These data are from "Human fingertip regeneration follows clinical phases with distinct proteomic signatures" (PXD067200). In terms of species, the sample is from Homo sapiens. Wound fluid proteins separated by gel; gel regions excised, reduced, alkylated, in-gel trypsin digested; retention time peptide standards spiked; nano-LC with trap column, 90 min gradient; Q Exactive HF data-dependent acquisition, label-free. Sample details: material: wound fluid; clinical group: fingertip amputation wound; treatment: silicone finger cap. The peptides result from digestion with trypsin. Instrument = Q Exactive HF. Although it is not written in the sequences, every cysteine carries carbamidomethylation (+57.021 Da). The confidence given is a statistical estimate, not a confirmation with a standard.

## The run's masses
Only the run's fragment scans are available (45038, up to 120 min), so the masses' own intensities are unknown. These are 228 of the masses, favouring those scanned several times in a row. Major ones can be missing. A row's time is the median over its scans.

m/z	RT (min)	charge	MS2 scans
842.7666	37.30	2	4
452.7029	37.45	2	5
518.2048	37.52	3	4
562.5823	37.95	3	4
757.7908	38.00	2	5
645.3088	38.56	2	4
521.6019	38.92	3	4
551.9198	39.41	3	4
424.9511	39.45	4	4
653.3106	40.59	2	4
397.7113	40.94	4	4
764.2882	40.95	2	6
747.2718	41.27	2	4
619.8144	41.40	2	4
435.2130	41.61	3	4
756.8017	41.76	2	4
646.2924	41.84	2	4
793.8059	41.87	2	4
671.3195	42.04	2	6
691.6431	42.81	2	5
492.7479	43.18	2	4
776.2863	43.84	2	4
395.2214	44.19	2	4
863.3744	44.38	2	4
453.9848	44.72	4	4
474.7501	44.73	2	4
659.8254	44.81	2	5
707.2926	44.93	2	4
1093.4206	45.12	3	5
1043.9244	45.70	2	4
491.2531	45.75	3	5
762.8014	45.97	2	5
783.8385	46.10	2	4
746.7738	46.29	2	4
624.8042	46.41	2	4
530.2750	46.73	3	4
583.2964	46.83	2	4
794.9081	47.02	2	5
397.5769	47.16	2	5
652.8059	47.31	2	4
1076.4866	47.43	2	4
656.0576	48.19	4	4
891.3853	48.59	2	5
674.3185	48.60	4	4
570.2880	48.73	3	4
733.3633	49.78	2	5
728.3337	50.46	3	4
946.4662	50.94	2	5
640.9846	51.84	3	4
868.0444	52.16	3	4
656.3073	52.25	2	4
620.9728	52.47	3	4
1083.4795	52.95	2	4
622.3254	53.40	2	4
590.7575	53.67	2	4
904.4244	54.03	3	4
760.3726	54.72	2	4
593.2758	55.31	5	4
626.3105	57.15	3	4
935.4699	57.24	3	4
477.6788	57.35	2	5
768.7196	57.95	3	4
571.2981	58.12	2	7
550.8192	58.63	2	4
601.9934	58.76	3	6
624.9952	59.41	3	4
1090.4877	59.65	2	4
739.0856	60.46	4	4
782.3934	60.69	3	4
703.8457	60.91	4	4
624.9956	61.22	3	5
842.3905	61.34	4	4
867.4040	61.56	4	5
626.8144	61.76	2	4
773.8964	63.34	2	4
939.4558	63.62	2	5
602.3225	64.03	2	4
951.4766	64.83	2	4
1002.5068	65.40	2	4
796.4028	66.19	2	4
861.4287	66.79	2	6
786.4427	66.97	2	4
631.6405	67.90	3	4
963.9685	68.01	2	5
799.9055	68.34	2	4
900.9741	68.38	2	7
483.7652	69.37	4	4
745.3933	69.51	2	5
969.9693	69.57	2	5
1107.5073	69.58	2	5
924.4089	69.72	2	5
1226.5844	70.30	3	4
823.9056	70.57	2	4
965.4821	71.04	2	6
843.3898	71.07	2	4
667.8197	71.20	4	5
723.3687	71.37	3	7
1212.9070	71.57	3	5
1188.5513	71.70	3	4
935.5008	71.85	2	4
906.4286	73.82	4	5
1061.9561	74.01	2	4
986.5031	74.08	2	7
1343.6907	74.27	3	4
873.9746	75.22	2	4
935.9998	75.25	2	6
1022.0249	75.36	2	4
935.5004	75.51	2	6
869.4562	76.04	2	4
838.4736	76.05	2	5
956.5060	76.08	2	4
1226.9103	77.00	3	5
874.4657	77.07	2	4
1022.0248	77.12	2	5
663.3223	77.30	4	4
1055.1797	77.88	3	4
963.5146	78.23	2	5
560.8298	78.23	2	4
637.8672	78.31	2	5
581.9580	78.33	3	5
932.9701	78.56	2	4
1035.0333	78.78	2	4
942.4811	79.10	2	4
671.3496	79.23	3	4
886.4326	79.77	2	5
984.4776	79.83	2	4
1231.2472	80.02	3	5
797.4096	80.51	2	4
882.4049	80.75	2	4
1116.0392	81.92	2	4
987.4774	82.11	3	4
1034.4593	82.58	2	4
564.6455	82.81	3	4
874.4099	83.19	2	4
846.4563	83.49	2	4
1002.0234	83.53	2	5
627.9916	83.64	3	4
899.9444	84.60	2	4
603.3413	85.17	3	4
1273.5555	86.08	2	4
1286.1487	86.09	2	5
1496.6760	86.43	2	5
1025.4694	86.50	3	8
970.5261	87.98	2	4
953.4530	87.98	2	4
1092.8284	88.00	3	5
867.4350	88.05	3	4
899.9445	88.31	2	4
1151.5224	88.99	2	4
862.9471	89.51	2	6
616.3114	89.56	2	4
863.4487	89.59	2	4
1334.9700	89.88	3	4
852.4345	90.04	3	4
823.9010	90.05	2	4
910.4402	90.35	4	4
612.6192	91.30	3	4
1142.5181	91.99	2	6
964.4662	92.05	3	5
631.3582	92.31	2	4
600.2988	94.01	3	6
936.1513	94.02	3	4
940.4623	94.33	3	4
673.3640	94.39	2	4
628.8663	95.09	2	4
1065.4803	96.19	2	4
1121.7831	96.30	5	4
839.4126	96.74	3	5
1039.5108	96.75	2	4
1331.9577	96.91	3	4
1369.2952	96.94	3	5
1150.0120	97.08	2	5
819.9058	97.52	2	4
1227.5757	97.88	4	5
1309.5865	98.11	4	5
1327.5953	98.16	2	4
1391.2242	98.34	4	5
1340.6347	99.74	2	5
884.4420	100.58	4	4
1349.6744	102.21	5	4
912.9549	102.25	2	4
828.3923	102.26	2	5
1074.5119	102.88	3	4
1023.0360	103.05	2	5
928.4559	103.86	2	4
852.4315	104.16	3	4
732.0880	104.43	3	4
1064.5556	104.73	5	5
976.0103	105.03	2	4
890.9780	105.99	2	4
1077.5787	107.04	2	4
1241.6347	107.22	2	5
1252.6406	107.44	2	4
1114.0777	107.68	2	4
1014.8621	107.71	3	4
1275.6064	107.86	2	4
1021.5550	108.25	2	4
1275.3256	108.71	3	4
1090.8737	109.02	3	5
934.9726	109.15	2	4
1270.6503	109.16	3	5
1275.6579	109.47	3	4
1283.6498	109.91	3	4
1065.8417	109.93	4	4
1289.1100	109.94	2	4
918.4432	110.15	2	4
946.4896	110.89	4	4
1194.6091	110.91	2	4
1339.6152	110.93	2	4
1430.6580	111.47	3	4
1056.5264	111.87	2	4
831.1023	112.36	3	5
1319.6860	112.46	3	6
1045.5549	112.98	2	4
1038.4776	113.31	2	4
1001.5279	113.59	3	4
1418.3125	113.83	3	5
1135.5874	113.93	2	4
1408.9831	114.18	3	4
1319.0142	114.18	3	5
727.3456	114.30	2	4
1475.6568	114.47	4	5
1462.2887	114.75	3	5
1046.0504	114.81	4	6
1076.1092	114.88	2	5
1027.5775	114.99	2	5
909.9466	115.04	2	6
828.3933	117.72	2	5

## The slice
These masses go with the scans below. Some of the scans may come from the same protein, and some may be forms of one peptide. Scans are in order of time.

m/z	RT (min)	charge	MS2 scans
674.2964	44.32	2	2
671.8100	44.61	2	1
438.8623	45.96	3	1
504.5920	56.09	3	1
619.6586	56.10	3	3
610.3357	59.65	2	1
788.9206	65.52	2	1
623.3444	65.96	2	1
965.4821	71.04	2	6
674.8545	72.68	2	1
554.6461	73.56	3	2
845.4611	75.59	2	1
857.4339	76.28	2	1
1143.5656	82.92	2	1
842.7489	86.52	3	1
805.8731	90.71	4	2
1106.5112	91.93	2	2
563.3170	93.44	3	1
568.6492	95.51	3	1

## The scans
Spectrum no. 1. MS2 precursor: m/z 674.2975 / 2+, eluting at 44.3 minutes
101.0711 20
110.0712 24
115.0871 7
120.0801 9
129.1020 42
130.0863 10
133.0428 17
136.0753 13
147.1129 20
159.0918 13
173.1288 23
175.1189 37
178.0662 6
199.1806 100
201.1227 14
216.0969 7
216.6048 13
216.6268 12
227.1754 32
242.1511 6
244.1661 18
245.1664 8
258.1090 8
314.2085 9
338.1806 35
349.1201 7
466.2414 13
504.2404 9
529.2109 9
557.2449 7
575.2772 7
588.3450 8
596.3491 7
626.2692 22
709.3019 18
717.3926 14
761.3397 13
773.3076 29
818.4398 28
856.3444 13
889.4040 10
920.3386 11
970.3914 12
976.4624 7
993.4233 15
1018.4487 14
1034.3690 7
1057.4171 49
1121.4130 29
Potential peptides:
* LLSNM(+15.99)M(+15.99)CQYR [99%]
Source protein: Proteasome subunit beta type-8 (PSMB8, P28062)
Assignments: 101.07 imm Q | 133.04 imm C(cam) | 136.08 imm Y | 175.12 y1 | 199.18 a2 | 227.18 b2 | 314.21 b3 | 338.18 y2 | 466.24 y3 | 575.28 b5 | 626.27 y4 | 709.30 y5-CH4SO | 773.31 y5 | 856.34 y6-CH4SO | 920.34 y6 | 1034.37 y7 | 1057.42 y8-CH4SO | 1121.41 y8

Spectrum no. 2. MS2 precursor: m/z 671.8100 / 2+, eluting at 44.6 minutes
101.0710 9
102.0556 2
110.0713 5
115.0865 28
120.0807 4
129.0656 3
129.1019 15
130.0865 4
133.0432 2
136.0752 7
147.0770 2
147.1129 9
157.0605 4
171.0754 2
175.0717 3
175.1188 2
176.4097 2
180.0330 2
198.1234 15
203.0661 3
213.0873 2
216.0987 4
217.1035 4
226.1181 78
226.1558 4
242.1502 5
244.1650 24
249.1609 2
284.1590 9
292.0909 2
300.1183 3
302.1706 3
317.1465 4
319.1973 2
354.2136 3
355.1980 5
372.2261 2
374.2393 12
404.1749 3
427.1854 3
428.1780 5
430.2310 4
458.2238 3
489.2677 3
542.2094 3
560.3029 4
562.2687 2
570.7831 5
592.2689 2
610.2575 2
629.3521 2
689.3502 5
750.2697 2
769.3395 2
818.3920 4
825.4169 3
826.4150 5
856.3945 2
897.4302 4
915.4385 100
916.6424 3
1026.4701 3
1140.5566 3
Potential peptides:
* SDPQPEEADGGLK [99%]
Source protein: F-actin-capping protein subunit alpha-1 (CAPZA1, P52907)
Assignments: 101.07 imm Q | 102.06 imm E | 129.10 y1-H2O | 130.09 y1-NH3 | 147.11 y1 | 175.07 a2 | 203.07 b2 | 300.12 b3 | 374.24 y4 | 427.19 int PEEA | 428.18 b4 | 458.22 y9++ | 489.27 y5 | 542.21 int PEEAD | 560.30 y6 | 562.27 y11-NH3++ | 570.78 y11++ | 689.35 y7 | 818.39 y8 | 897.43 y9-H2O | 915.44 y9 | 1026.47 y10-NH3 | 1140.56 y11

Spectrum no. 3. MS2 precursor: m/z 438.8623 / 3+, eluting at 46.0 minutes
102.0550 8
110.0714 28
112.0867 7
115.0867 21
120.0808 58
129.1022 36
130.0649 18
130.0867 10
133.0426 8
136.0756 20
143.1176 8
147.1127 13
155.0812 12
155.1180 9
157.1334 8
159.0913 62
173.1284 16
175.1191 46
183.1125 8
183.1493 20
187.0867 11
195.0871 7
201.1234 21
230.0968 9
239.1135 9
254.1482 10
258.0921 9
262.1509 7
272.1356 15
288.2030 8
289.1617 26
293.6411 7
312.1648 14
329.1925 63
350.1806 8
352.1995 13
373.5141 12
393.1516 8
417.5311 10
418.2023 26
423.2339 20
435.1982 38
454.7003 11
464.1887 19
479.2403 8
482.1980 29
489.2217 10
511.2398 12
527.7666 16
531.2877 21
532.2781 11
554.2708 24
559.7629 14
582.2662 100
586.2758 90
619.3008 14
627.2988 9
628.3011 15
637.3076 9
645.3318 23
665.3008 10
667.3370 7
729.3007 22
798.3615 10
Potential peptides:
* RDYFM(+15.99)PCPGR [99%]
Source protein: Hemopexin (HPX, P02790)
Assignments: 112.09 imm R-NH3 | 120.08 imm F | 133.04 imm C(cam) | 136.08 imm Y | 175.12 y1 | 272.14 b2 | 293.64 y5++ | 312.16 y3-NH3 | 329.19 y3 | 417.53 precursor-CH4SO+++ | 435.20 b3 | 489.22 y4 | 554.27 a4 | 582.27 b4 | 586.28 y5 | 665.30 b5-CH4SO | 729.30 b5

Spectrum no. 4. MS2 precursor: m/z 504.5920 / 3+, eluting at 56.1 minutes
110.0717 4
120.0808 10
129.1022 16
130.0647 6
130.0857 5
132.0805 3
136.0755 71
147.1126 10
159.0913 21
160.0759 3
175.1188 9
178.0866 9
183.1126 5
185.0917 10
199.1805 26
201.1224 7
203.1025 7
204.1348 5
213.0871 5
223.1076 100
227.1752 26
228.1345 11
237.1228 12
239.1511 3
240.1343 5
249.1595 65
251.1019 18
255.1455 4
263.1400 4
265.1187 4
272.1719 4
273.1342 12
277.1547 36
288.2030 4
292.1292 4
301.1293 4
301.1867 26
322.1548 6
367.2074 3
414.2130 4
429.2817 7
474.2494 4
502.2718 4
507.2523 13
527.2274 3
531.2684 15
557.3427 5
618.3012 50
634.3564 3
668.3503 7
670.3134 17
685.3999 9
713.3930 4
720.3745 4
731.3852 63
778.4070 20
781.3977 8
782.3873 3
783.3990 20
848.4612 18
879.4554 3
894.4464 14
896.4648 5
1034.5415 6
Potential peptides:
* SYLNWYQQKPGK [99%]
Source protein: Immunoglobulin kappa variable 1-39 (IGKV1-39, P01597)
Assignments: 129.10 y1-H2O | 130.09 y1-NH3 | 136.08 imm Y | 147.11 y1 | 159.09 imm W | 204.13 y2 | 223.11 a2 | 251.10 b2 | 301.19 y3 | 414.21 int LNW | 429.28 y4 | 557.34 y5 | 685.40 y6 | 848.46 y7 | 1034.54 y8

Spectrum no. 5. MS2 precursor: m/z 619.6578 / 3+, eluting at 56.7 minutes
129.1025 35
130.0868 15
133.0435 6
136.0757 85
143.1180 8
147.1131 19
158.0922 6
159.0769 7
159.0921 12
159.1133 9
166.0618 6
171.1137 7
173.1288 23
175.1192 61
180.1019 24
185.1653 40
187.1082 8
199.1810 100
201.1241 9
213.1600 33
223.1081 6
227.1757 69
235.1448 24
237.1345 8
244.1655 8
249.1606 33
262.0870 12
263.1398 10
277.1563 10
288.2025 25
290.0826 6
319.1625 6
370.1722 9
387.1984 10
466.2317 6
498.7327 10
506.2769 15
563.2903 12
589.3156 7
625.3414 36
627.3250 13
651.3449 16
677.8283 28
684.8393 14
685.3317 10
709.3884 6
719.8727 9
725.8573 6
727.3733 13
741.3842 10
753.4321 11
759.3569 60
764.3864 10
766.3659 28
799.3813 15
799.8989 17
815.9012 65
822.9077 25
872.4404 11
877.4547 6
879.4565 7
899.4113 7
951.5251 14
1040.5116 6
Potential peptides:
* LLIYS(+27.99)NNQRPSGVPDR [85%]
Source protein: Immunoglobulin lambda variable 1-47 (IGLV1-47, P01700) (or a close relative)
Assignments: 136.08 imm Y | 158.09 y1-NH3 | 175.12 y1 | 199.18 a2 | 227.18 b2 | 249.16 int IY-CO | 263.14 y5-H2O++ | 277.16 int IY | 370.17 y3-NH3 | 387.20 y3 | 506.28 y9++ | 563.29 y10++ | 677.83 y12++ | 727.37 y7 | 759.36 y13++ | 815.90 y14++ | 872.44 y15++

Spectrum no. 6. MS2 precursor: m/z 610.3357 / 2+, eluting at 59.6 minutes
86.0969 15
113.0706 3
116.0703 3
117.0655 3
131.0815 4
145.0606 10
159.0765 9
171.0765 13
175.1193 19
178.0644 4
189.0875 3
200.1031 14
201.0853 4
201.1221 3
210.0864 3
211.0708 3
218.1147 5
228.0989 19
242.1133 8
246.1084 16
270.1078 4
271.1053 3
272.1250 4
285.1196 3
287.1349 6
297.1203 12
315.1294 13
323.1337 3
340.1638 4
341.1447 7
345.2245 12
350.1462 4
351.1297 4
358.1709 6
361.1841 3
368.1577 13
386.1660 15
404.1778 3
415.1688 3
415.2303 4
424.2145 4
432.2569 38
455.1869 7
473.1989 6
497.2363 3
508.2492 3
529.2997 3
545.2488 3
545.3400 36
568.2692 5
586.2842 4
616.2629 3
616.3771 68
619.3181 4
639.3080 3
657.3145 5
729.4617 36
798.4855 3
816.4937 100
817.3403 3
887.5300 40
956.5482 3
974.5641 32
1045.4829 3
Potential peptides:
* SGTSASLAISGLR [99%]
Source protein: Immunoglobulin lambda variable 1-47 (IGLV1-47, P01700)
Assignments: 86.10 imm L/I | 117.07 a2 | 131.08 int GT-CO | 145.06 b2 | 159.08 int GT | 171.08 int TS-H2O | 175.12 y1 | 189.09 int TS | 201.12 int SL | 218.11 a3 | 228.10 b3-H2O | 246.11 b3 | 315.13 b4-H2O | 345.22 y3 | 386.17 b5-H2O | 404.18 b5 | 415.23 y4-NH3 | 432.26 y4 | 473.20 b6-H2O | 529.30 y11-H2O++ | 545.34 y5 | 586.28 b7-H2O | 616.38 y6 | 657.31 b8-H2O | 729.46 y7 | 798.49 y8-H2O | 816.49 y8 | 887.53 y9 | 956.55 y10-H2O | 974.56 y10

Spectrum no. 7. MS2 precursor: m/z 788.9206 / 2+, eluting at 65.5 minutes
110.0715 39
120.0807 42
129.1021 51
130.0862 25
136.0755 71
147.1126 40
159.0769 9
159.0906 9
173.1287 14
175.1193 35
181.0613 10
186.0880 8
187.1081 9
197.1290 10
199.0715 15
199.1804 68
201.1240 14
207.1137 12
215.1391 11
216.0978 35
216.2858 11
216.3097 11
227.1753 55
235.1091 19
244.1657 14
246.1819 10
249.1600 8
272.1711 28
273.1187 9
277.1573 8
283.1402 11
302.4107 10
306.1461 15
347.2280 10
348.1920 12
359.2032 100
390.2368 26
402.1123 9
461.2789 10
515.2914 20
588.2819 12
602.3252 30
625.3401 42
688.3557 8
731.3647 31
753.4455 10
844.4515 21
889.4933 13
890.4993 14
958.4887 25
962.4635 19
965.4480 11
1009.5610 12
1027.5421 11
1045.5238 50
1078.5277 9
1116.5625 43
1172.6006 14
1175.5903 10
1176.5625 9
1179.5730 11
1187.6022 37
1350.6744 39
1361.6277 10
Potential peptides:
* LIYAASS(+27.99)LQSGVPSR [80%]
Source protein: Immunoglobulin kappa variable 1-39 (IGKV1-39, P01597) (or a close relative), if the peptide is right
Assignments: 136.08 imm Y | 159.08 int AS | 175.12 y1 | 197.13 int VP | 199.18 a2 | 207.11 int YA-CO | 216.10 int QS | 227.18 b2 | 235.11 int YA | 273.12 int QSG | 306.15 int YAA | 348.19 int IYA | 359.20 y3 | 390.24 b3 | 461.28 b4 | 515.29 y5 | 602.33 y6 | 958.49 y9 | 1045.52 y10 | 1116.56 y11 | 1187.60 y12 | 1350.67 y13

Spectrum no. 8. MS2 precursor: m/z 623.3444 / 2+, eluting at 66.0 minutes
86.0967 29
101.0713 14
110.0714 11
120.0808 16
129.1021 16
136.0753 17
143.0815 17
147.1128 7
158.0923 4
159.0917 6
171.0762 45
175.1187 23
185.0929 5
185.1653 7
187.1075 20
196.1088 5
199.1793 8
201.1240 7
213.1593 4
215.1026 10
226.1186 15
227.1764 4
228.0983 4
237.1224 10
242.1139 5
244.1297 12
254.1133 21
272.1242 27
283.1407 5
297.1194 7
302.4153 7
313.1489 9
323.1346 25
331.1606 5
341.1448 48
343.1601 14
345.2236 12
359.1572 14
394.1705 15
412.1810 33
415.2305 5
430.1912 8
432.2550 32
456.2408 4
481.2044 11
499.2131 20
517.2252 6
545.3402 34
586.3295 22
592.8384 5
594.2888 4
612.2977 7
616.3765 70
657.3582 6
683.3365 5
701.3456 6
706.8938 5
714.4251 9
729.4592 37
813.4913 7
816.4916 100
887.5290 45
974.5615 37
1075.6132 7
Relative to scan 6, this peptide measures about 26.02 Da heavier. The peaks in common include that scan's y3, y4, y5, y6, y7, y8, y9 and y10. Shifted by that mass: that scan's b2 to 171.08, b3 to 272.12, b5 to 430.19.
Potential peptides:
* (+26.02)-SGTSASLAISGLR [85%]
Source protein: Immunoglobulin lambda variable 1-47 (IGLV1-47, P01700)
Assignments: 86.10 imm L/I | 143.08 a2 | 158.09 y1-NH3 | 171.08 b2 | 175.12 y1 | 201.12 int SL | 244.13 a3 | 254.11 b3-H2O | 272.12 b3 | 331.16 a4 | 341.14 b4-H2O | 345.22 y3 | 359.16 b4 | 412.18 b5-H2O | 415.23 y4-NH3 | 430.19 b5 | 432.26 y4 | 499.21 b6-H2O | 517.23 b6 | 545.34 y5 | 612.30 b7-H2O | 616.38 y6 | 683.34 b8-H2O | 701.35 b8 | 729.46 y7 | 816.49 y8 | 887.53 y9 | 974.56 y10 | 1075.61 y11

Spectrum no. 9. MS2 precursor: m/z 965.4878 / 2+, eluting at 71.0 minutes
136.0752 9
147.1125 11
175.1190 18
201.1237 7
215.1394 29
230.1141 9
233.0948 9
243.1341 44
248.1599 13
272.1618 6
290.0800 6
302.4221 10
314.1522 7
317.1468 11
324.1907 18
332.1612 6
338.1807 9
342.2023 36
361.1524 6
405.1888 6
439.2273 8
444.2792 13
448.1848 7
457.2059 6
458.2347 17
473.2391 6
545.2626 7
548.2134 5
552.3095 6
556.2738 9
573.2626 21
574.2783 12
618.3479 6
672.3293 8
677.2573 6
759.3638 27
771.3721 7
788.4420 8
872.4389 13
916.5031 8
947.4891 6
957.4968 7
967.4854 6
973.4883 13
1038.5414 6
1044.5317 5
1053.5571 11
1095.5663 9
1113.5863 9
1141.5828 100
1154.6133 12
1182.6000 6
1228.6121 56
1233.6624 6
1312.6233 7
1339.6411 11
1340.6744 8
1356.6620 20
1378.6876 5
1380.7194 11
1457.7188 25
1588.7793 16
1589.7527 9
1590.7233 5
Potential peptides:
* VINEETTPPVM(+15.99)EQPVTK selected as M+2 [50%]
* VIN(+0.98)EETTPPVM(+15.99)EQPVTK selected as M+1 [15%]
* AVTQALNRCVSCLPGQR [5%]
Source protein: WD repeat-containing protein 87 (WDR87, Q6ZQQ6), if the peptide is right
Assignments, taking the likeliest candidate: 147.11 y1 | 248.16 y2 | 439.23 b4-NH3 | 444.28 y4 | 947.49 y8 | 1044.53 y9 | 1141.58 y10 | 1356.66 b12

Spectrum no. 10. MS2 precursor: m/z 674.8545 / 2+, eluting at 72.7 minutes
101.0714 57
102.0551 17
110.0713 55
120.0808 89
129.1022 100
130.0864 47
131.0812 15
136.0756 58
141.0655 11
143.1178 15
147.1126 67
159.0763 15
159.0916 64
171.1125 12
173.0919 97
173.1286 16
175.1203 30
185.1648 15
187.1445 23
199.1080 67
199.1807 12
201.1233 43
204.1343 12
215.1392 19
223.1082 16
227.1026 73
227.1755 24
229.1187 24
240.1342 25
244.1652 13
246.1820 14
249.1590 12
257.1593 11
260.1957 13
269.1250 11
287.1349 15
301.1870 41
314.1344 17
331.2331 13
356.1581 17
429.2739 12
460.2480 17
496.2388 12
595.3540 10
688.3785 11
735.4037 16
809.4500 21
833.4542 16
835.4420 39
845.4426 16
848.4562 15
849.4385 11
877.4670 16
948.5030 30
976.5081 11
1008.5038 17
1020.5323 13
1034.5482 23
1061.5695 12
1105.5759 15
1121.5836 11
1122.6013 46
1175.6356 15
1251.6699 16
Potential peptides:
* PESSIFIEDAIK [99%]
Source protein: Apolipoprotein L1 (APOL1, O14791)
Assignments: 102.06 imm E | 120.08 imm F | 129.10 y1-H2O | 130.09 y1-NH3 | 147.11 y1 | 199.11 a2 | 227.10 b2 | 260.20 y2 | 314.13 b3 | 331.23 y3 | 496.24 b5-H2O | 688.38 y6 | 835.44 y7 | 1105.58 y10-NH3 | 1122.60 y10

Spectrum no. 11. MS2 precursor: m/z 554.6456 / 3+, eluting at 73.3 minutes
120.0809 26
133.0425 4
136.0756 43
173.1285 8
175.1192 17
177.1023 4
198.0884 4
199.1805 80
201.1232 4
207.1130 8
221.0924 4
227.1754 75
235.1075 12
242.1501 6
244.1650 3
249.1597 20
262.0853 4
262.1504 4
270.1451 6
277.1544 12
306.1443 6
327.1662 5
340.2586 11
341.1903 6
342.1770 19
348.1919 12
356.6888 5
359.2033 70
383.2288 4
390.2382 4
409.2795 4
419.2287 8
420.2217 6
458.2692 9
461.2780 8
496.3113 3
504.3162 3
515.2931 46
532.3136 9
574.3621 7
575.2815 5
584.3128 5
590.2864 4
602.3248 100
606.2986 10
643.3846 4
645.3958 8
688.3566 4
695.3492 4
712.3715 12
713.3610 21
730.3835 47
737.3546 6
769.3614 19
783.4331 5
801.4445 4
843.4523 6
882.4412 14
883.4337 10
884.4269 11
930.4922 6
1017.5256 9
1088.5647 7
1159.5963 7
Potential peptides:
* LLIYAASSLQSGVPSR [99%]
Source protein: Immunoglobulin kappa variable 1-39 (IGKV1-39, P01597) (or a close relative)
Assignments: 136.08 imm Y | 173.13 int SL-CO | 175.12 y1 | 199.18 a2 | 201.12 int SL | 207.11 int YA-CO | 227.18 b2 | 235.11 int YA | 242.15 int LQ | 249.16 int IY-CO | 262.15 y2 | 277.15 int IY | 306.14 int YAA | 340.26 b3 | 341.19 y3-H2O | 342.18 y3-NH3 | 348.19 int IYA | 356.69 y7-H2O++ | 359.20 y3 | 390.24 int LIY | 419.23 int IYAA | 458.27 y4 | 461.28 int LIYA | 515.29 y5 | 574.36 b5 | 584.31 y6-H2O | 602.32 y6 | 645.40 b6 | 712.37 y7-H2O | 713.36 y7-NH3 | 730.38 y7 | 801.44 b8-H2O | 930.49 y9 | 1017.53 y10 | 1088.56 y11 | 1159.60 y12

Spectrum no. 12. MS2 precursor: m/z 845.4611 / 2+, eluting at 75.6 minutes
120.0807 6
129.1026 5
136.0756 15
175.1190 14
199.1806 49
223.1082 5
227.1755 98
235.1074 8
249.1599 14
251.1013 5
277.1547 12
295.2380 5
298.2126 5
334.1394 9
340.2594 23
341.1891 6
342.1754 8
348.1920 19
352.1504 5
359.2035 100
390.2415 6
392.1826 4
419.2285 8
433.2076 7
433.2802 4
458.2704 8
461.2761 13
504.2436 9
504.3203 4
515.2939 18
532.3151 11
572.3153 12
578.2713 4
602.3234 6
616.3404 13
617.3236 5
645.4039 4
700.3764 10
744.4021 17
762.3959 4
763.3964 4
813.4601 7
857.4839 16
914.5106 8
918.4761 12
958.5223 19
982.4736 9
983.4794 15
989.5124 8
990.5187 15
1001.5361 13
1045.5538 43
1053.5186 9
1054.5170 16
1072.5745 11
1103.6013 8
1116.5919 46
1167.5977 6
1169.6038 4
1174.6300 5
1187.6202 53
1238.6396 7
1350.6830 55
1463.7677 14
Potential peptides:
* LLIYAAS(+27.99)SLQSGVPSR [45%]
* LLIYAASS(+27.99)LQSGVPSR [40%]
Same sequence; the site is what is uncertain.
Source protein: Immunoglobulin kappa variable 1-39 (IGKV1-39, P01597) (or a close relative)
Assignments, taking the likeliest candidate: 136.08 imm Y | 175.12 y1 | 199.18 a2 | 227.18 b2 | 235.11 int YA | 249.16 int IY-CO | 277.15 int IY | 340.26 b3 | 341.19 y3-H2O | 342.18 y3-NH3 | 348.19 int IYA | 359.20 y3 | 390.24 int LIY | 419.23 int IYAA | 458.27 y4 | 461.28 int LIYA | 515.29 y5 | 602.32 y6 | 645.40 b6 | 1169.60 y12-H2O | 1187.62 y12 | 1350.68 y13 | 1463.77 y14

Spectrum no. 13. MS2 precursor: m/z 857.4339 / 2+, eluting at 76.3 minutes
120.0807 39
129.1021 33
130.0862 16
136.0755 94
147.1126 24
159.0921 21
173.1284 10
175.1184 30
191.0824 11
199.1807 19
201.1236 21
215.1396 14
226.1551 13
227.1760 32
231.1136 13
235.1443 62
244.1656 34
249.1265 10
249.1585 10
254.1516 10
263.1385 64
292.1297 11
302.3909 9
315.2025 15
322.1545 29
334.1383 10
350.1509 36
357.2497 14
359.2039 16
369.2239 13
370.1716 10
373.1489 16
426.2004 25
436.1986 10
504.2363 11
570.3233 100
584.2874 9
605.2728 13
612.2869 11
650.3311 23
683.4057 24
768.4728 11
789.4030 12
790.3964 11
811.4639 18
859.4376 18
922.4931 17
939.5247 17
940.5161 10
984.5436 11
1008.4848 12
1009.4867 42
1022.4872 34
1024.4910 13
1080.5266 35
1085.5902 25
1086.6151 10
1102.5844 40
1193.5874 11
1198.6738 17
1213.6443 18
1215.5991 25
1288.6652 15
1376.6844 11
Potential peptides:
* YVYWYQQLPGTAPK [99%]
Source protein: Immunoglobulin lambda variable 1-47 (IGLV1-47, P01700)
Assignments: 129.10 y1-H2O | 130.09 y1-NH3 | 136.08 imm Y | 147.11 y1 | 159.09 imm W | 226.16 y2-H2O | 235.14 a2 | 244.17 y2 | 263.14 b2 | 292.13 int YQ | 315.20 y3 | 322.15 int YW-CO | 350.15 int YW | 426.20 b3 | 570.32 y6 | 584.29 a4 | 612.29 b4 | 683.41 y7 | 811.46 y8 | 922.49 y9-NH3 | 939.52 y9 | 1102.58 y10 | 1288.67 y11

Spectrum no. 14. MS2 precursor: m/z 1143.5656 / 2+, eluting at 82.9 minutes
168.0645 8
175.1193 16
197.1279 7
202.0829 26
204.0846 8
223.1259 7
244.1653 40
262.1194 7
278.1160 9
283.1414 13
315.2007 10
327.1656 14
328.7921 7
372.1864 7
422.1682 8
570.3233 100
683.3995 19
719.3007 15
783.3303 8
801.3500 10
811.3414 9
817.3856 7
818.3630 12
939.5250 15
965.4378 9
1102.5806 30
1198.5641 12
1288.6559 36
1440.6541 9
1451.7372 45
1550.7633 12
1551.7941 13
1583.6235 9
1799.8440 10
Relative to scan 13, the neutral mass is about 572.26 Da heavier. The peaks in common include that scan's y2, y3, y6, y7, y9, y10 and y11.
Potential peptides:
* SNIGSNYVYWYQQLPGTAPK [99%]
Source protein: Immunoglobulin lambda variable 1-47 (IGLV1-47, P01700)
Assignments: 202.08 b2 | 244.17 y2 | 315.20 y3 | 327.17 int PGTA | 372.19 b4 | 422.17 int GSNY | 570.32 y6 | 683.40 y7 | 719.30 b7-NH3 | 817.39 b8-H2O | 818.36 b8-NH3 | 939.53 y9 | 1102.58 y10 | 1288.66 y11 | 1451.74 y12

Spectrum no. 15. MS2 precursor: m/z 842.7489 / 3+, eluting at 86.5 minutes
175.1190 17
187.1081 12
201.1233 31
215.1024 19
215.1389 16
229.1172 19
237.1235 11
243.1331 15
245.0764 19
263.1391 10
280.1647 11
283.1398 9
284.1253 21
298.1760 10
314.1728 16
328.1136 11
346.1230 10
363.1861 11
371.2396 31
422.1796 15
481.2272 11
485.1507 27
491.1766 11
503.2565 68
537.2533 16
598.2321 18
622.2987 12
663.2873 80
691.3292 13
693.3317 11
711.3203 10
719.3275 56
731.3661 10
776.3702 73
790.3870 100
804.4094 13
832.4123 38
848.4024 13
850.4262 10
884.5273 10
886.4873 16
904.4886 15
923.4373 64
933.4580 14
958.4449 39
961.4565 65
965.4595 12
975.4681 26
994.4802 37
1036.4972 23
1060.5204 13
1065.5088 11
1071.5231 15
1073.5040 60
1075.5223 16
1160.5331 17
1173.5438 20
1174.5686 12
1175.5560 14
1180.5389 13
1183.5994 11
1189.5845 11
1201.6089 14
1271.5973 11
Potential peptides:
* EVGTPHGIILDS(+27.99)VDAAFICPGSSR [35%]
Source protein: Hemopexin (HPX, P02790), if the peptide is right
Assignments: 175.12 y1 | 201.12 a2 | 229.12 b2 | 503.26 y5 | 663.29 y6 | 731.37 b14++ | 776.37 y7 | 904.49 b9 | 923.44 y8 | 994.48 y9 | 1065.51 y10 | 1180.54 y11

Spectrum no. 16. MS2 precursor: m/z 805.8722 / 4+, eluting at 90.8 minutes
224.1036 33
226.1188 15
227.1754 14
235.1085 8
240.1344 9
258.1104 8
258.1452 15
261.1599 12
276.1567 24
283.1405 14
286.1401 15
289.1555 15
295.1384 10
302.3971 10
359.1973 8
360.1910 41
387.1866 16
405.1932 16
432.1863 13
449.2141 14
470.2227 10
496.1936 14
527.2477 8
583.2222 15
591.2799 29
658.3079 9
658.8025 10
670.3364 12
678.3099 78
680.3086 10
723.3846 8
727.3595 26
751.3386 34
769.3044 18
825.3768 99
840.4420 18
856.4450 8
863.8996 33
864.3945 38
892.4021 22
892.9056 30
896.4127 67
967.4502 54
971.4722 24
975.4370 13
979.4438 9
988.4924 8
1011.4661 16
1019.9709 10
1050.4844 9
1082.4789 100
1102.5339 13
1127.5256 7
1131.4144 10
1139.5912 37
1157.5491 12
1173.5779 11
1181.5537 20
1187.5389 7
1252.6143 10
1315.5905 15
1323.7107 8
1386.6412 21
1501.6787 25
Potential peptides:
* DGWHSWPIAHQWPQGPSAVDAAFSWEEK selected as M+1 [90%]
Source protein: Hemopexin (HPX, P02790)
Assignments: 226.12 int PQ | 235.11 int FS | 258.11 int DAA | 258.15 y2-H2O | 276.16 y2 | 283.14 int PQG | 286.14 int AVD | 387.19 y3-H2O | 405.19 y3 | 470.22 int PSAVD | 496.19 b4 | 583.22 b5 | 591.28 y4 | 658.31 b11++ | 678.31 y5 | 680.31 b18+++ | 751.34 b12++ | 769.30 b6 | 825.38 y6 | 863.90 b14++ | 864.39 b14++ isotope | 892.40 b15++ | 892.91 b15++ isotope | 896.41 y7 | 967.45 y8 | 975.44 b17-H2O++ | 979.44 b8 | 1011.47 b18-NH3++ | 1019.97 b18++ | 1050.48 b9 | 1082.48 y9 | 1181.55 y10 | 1187.54 b10 | 1315.59 b11 | 1501.68 b12

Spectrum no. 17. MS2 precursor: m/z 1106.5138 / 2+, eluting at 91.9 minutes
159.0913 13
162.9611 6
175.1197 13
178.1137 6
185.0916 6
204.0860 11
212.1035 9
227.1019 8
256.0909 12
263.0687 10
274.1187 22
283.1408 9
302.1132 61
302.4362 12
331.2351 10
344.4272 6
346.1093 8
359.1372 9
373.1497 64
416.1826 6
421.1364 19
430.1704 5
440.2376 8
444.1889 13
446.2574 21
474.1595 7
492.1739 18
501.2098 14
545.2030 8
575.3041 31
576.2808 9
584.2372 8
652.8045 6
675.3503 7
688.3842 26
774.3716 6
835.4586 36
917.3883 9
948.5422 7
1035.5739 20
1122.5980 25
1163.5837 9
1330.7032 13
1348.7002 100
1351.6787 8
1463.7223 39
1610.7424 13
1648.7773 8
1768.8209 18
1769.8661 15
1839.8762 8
Relative to scan 10, this peptide measures about 863.32 Da heavier. The peaks in common include scan 10's y3, y6, y7 and y10.
Potential peptides:
* DWAAGTM(+15.99)DPESSIFIEDAIK [99%]
Source protein: Apolipoprotein L1 (APOL1, O14791)
Assignments: 159.09 imm W | 227.10 int PE | 263.07 int M(+15.99)D | 274.12 a2 | 302.11 b2 | 331.24 y3 | 373.15 b3 | 421.14 int GTM(+15.99)D | 444.19 b4 | 446.26 y4 | 501.21 b5 | 575.30 y5 | 584.24 b6-H2O | 688.38 y6 | 835.46 y7 | 948.54 y8 | 1035.57 y9 | 1122.60 y10 | 1330.70 y12-H2O | 1348.70 y12 | 1463.72 y13 | 1610.74 y14 | 1768.82 y16 | 1839.88 y17

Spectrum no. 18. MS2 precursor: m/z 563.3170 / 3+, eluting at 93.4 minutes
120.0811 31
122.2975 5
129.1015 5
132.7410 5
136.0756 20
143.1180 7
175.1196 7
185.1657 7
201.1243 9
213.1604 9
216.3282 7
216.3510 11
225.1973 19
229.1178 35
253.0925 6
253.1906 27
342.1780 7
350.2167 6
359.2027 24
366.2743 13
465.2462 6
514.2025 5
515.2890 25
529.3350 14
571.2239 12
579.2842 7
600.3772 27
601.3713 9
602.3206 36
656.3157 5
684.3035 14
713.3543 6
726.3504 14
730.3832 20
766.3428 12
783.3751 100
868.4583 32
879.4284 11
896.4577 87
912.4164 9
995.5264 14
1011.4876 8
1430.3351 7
Against scan 11, this peptide measures about 26.01 Da heavier. Recurring here: scan 11's y1, y3, y5, y6 and y7. Shifted by that mass: scan 11's b2 to 253.19, b3 to 366.27, b5 to 600.38.
Potential peptides:
* (+26.02)-LLIYAASSLQSGVPSR [90%]
Source protein: Immunoglobulin kappa variable 1-39 (IGKV1-39, P01597) (or a close relative)
Assignments: 136.08 imm Y | 175.12 y1 | 225.20 a2 | 253.19 b2 | 342.18 y3-NH3 | 359.20 y3 | 366.27 b3 | 515.29 y5 | 529.34 b4 | 600.38 b5 | 602.32 y6 | 713.35 y7-NH3 | 730.38 y7

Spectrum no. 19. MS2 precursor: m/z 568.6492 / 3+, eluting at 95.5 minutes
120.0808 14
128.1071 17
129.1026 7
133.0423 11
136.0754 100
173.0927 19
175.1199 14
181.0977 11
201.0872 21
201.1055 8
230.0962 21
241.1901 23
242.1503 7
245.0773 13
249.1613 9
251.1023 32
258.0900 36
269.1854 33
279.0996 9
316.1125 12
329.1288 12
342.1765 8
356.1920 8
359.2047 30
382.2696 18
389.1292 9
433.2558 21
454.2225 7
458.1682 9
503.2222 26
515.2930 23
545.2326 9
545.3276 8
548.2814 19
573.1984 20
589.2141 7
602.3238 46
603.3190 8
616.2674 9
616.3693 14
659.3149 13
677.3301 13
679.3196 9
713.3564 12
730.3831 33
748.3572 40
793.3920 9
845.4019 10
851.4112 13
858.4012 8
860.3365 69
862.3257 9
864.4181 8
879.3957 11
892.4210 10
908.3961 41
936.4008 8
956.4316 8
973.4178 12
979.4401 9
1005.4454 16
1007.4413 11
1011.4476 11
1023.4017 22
Against scan 11, the neutral mass is about 42.01 Da heavier. Shared peaks include that scan's y1, y3, y5, y6 and y7. Shifted by that mass: scan 11's b2 to 269.19, b3 to 382.27, b5 to 616.37.
Potential peptides:
* (+42.01)-LLIYAASSLQSGVPSR [85%]
Source protein: Immunoglobulin kappa variable 1-39 (IGKV1-39, P01597) (or a close relative)
Assignments: 128.11 a1 | 136.08 imm Y | 175.12 y1 | 241.19 a2 | 269.19 b2 | 342.18 y3-NH3 | 359.20 y3 | 382.27 b3 | 515.29 y5 | 545.33 b4 | 602.32 y6 | 616.37 b5 | 713.36 y7-NH3 | 730.38 y7

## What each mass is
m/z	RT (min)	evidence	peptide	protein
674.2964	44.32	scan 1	LLSNM(+15.99)M(+15.99)CQYR	PSMB8
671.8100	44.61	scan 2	SDPQPEEADGGLK	CAPZA1
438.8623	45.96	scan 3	RDYFM(+15.99)PCPGR	HPX
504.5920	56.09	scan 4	SYLNWYQQKPGK	IGKV1-39
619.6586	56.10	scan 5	LLIYS(+27.99)NNQRPSGVPDR	IGLV1-47 (or a close relative)
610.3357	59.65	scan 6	SGTSASLAISGLR	IGLV1-47
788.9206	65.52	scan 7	LIYAASS(+27.99)LQSGVPSR (uncertain)	IGKV1-39 (or a close relative), if the peptide is right
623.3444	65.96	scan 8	(+26.02)-SGTSASLAISGLR	IGLV1-47
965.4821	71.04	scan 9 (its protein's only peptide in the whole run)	VINEETTPPVM(+15.99)EQPVTK selected as M+2 (only a guess)	WDR87, if the peptide is right (rests on one peptide)
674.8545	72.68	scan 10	PESSIFIEDAIK	APOL1
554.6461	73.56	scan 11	LLIYAASSLQSGVPSR	IGKV1-39 (or a close relative)
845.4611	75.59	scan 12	LLIYAAS(+27.99)SLQSGVPSR (site uncertain)	IGKV1-39 (or a close relative)
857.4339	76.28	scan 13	YVYWYQQLPGTAPK	IGLV1-47
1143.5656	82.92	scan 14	SNIGSNYVYWYQQLPGTAPK	IGLV1-47
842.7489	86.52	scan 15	EVGTPHGIILDS(+27.99)VDAAFICPGSSR (only a guess)	HPX, if the peptide is right
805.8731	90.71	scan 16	DGWHSWPIAHQWPQGPSAVDAAFSWEEK selected as M+1	HPX
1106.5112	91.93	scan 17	DWAAGTM(+15.99)DPESSIFIEDAIK	APOL1
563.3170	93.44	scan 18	(+26.02)-LLIYAASSLQSGVPSR	IGKV1-39 (or a close relative)
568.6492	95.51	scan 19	(+42.01)-LLIYAASSLQSGVPSR	IGKV1-39 (or a close relative)

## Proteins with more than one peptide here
- Scans 3 and 16: 2 peptides of Hemopexin (HPX, P02790). These scans cover residues 225-234 and 290-317 of its 462 residues. Scan 15 may belong here too.
- Scans 4, 11, 12, 18 and 19: 2 peptides of Immunoglobulin kappa variable 1-39 (IGKV1-39, P01597). These scans cover residues 53-64 and 68-83 of its 117 residues. 1 of the peptides could also come from a close relative. Scan 7 may belong here too.
- Scans 5, 6, 8, 13 and 14: 4 peptides of Immunoglobulin lambda variable 1-47 (IGLV1-47, P01700). These scans cover residues 46-81 and 87-99 of its 117 residues. 1 of the peptides could also come from a close relative.
- Scans 10 and 17: 2 peptides of Apolipoprotein L1 (APOL1, O14791). These scans cover residues 54-73 of its 398 residues.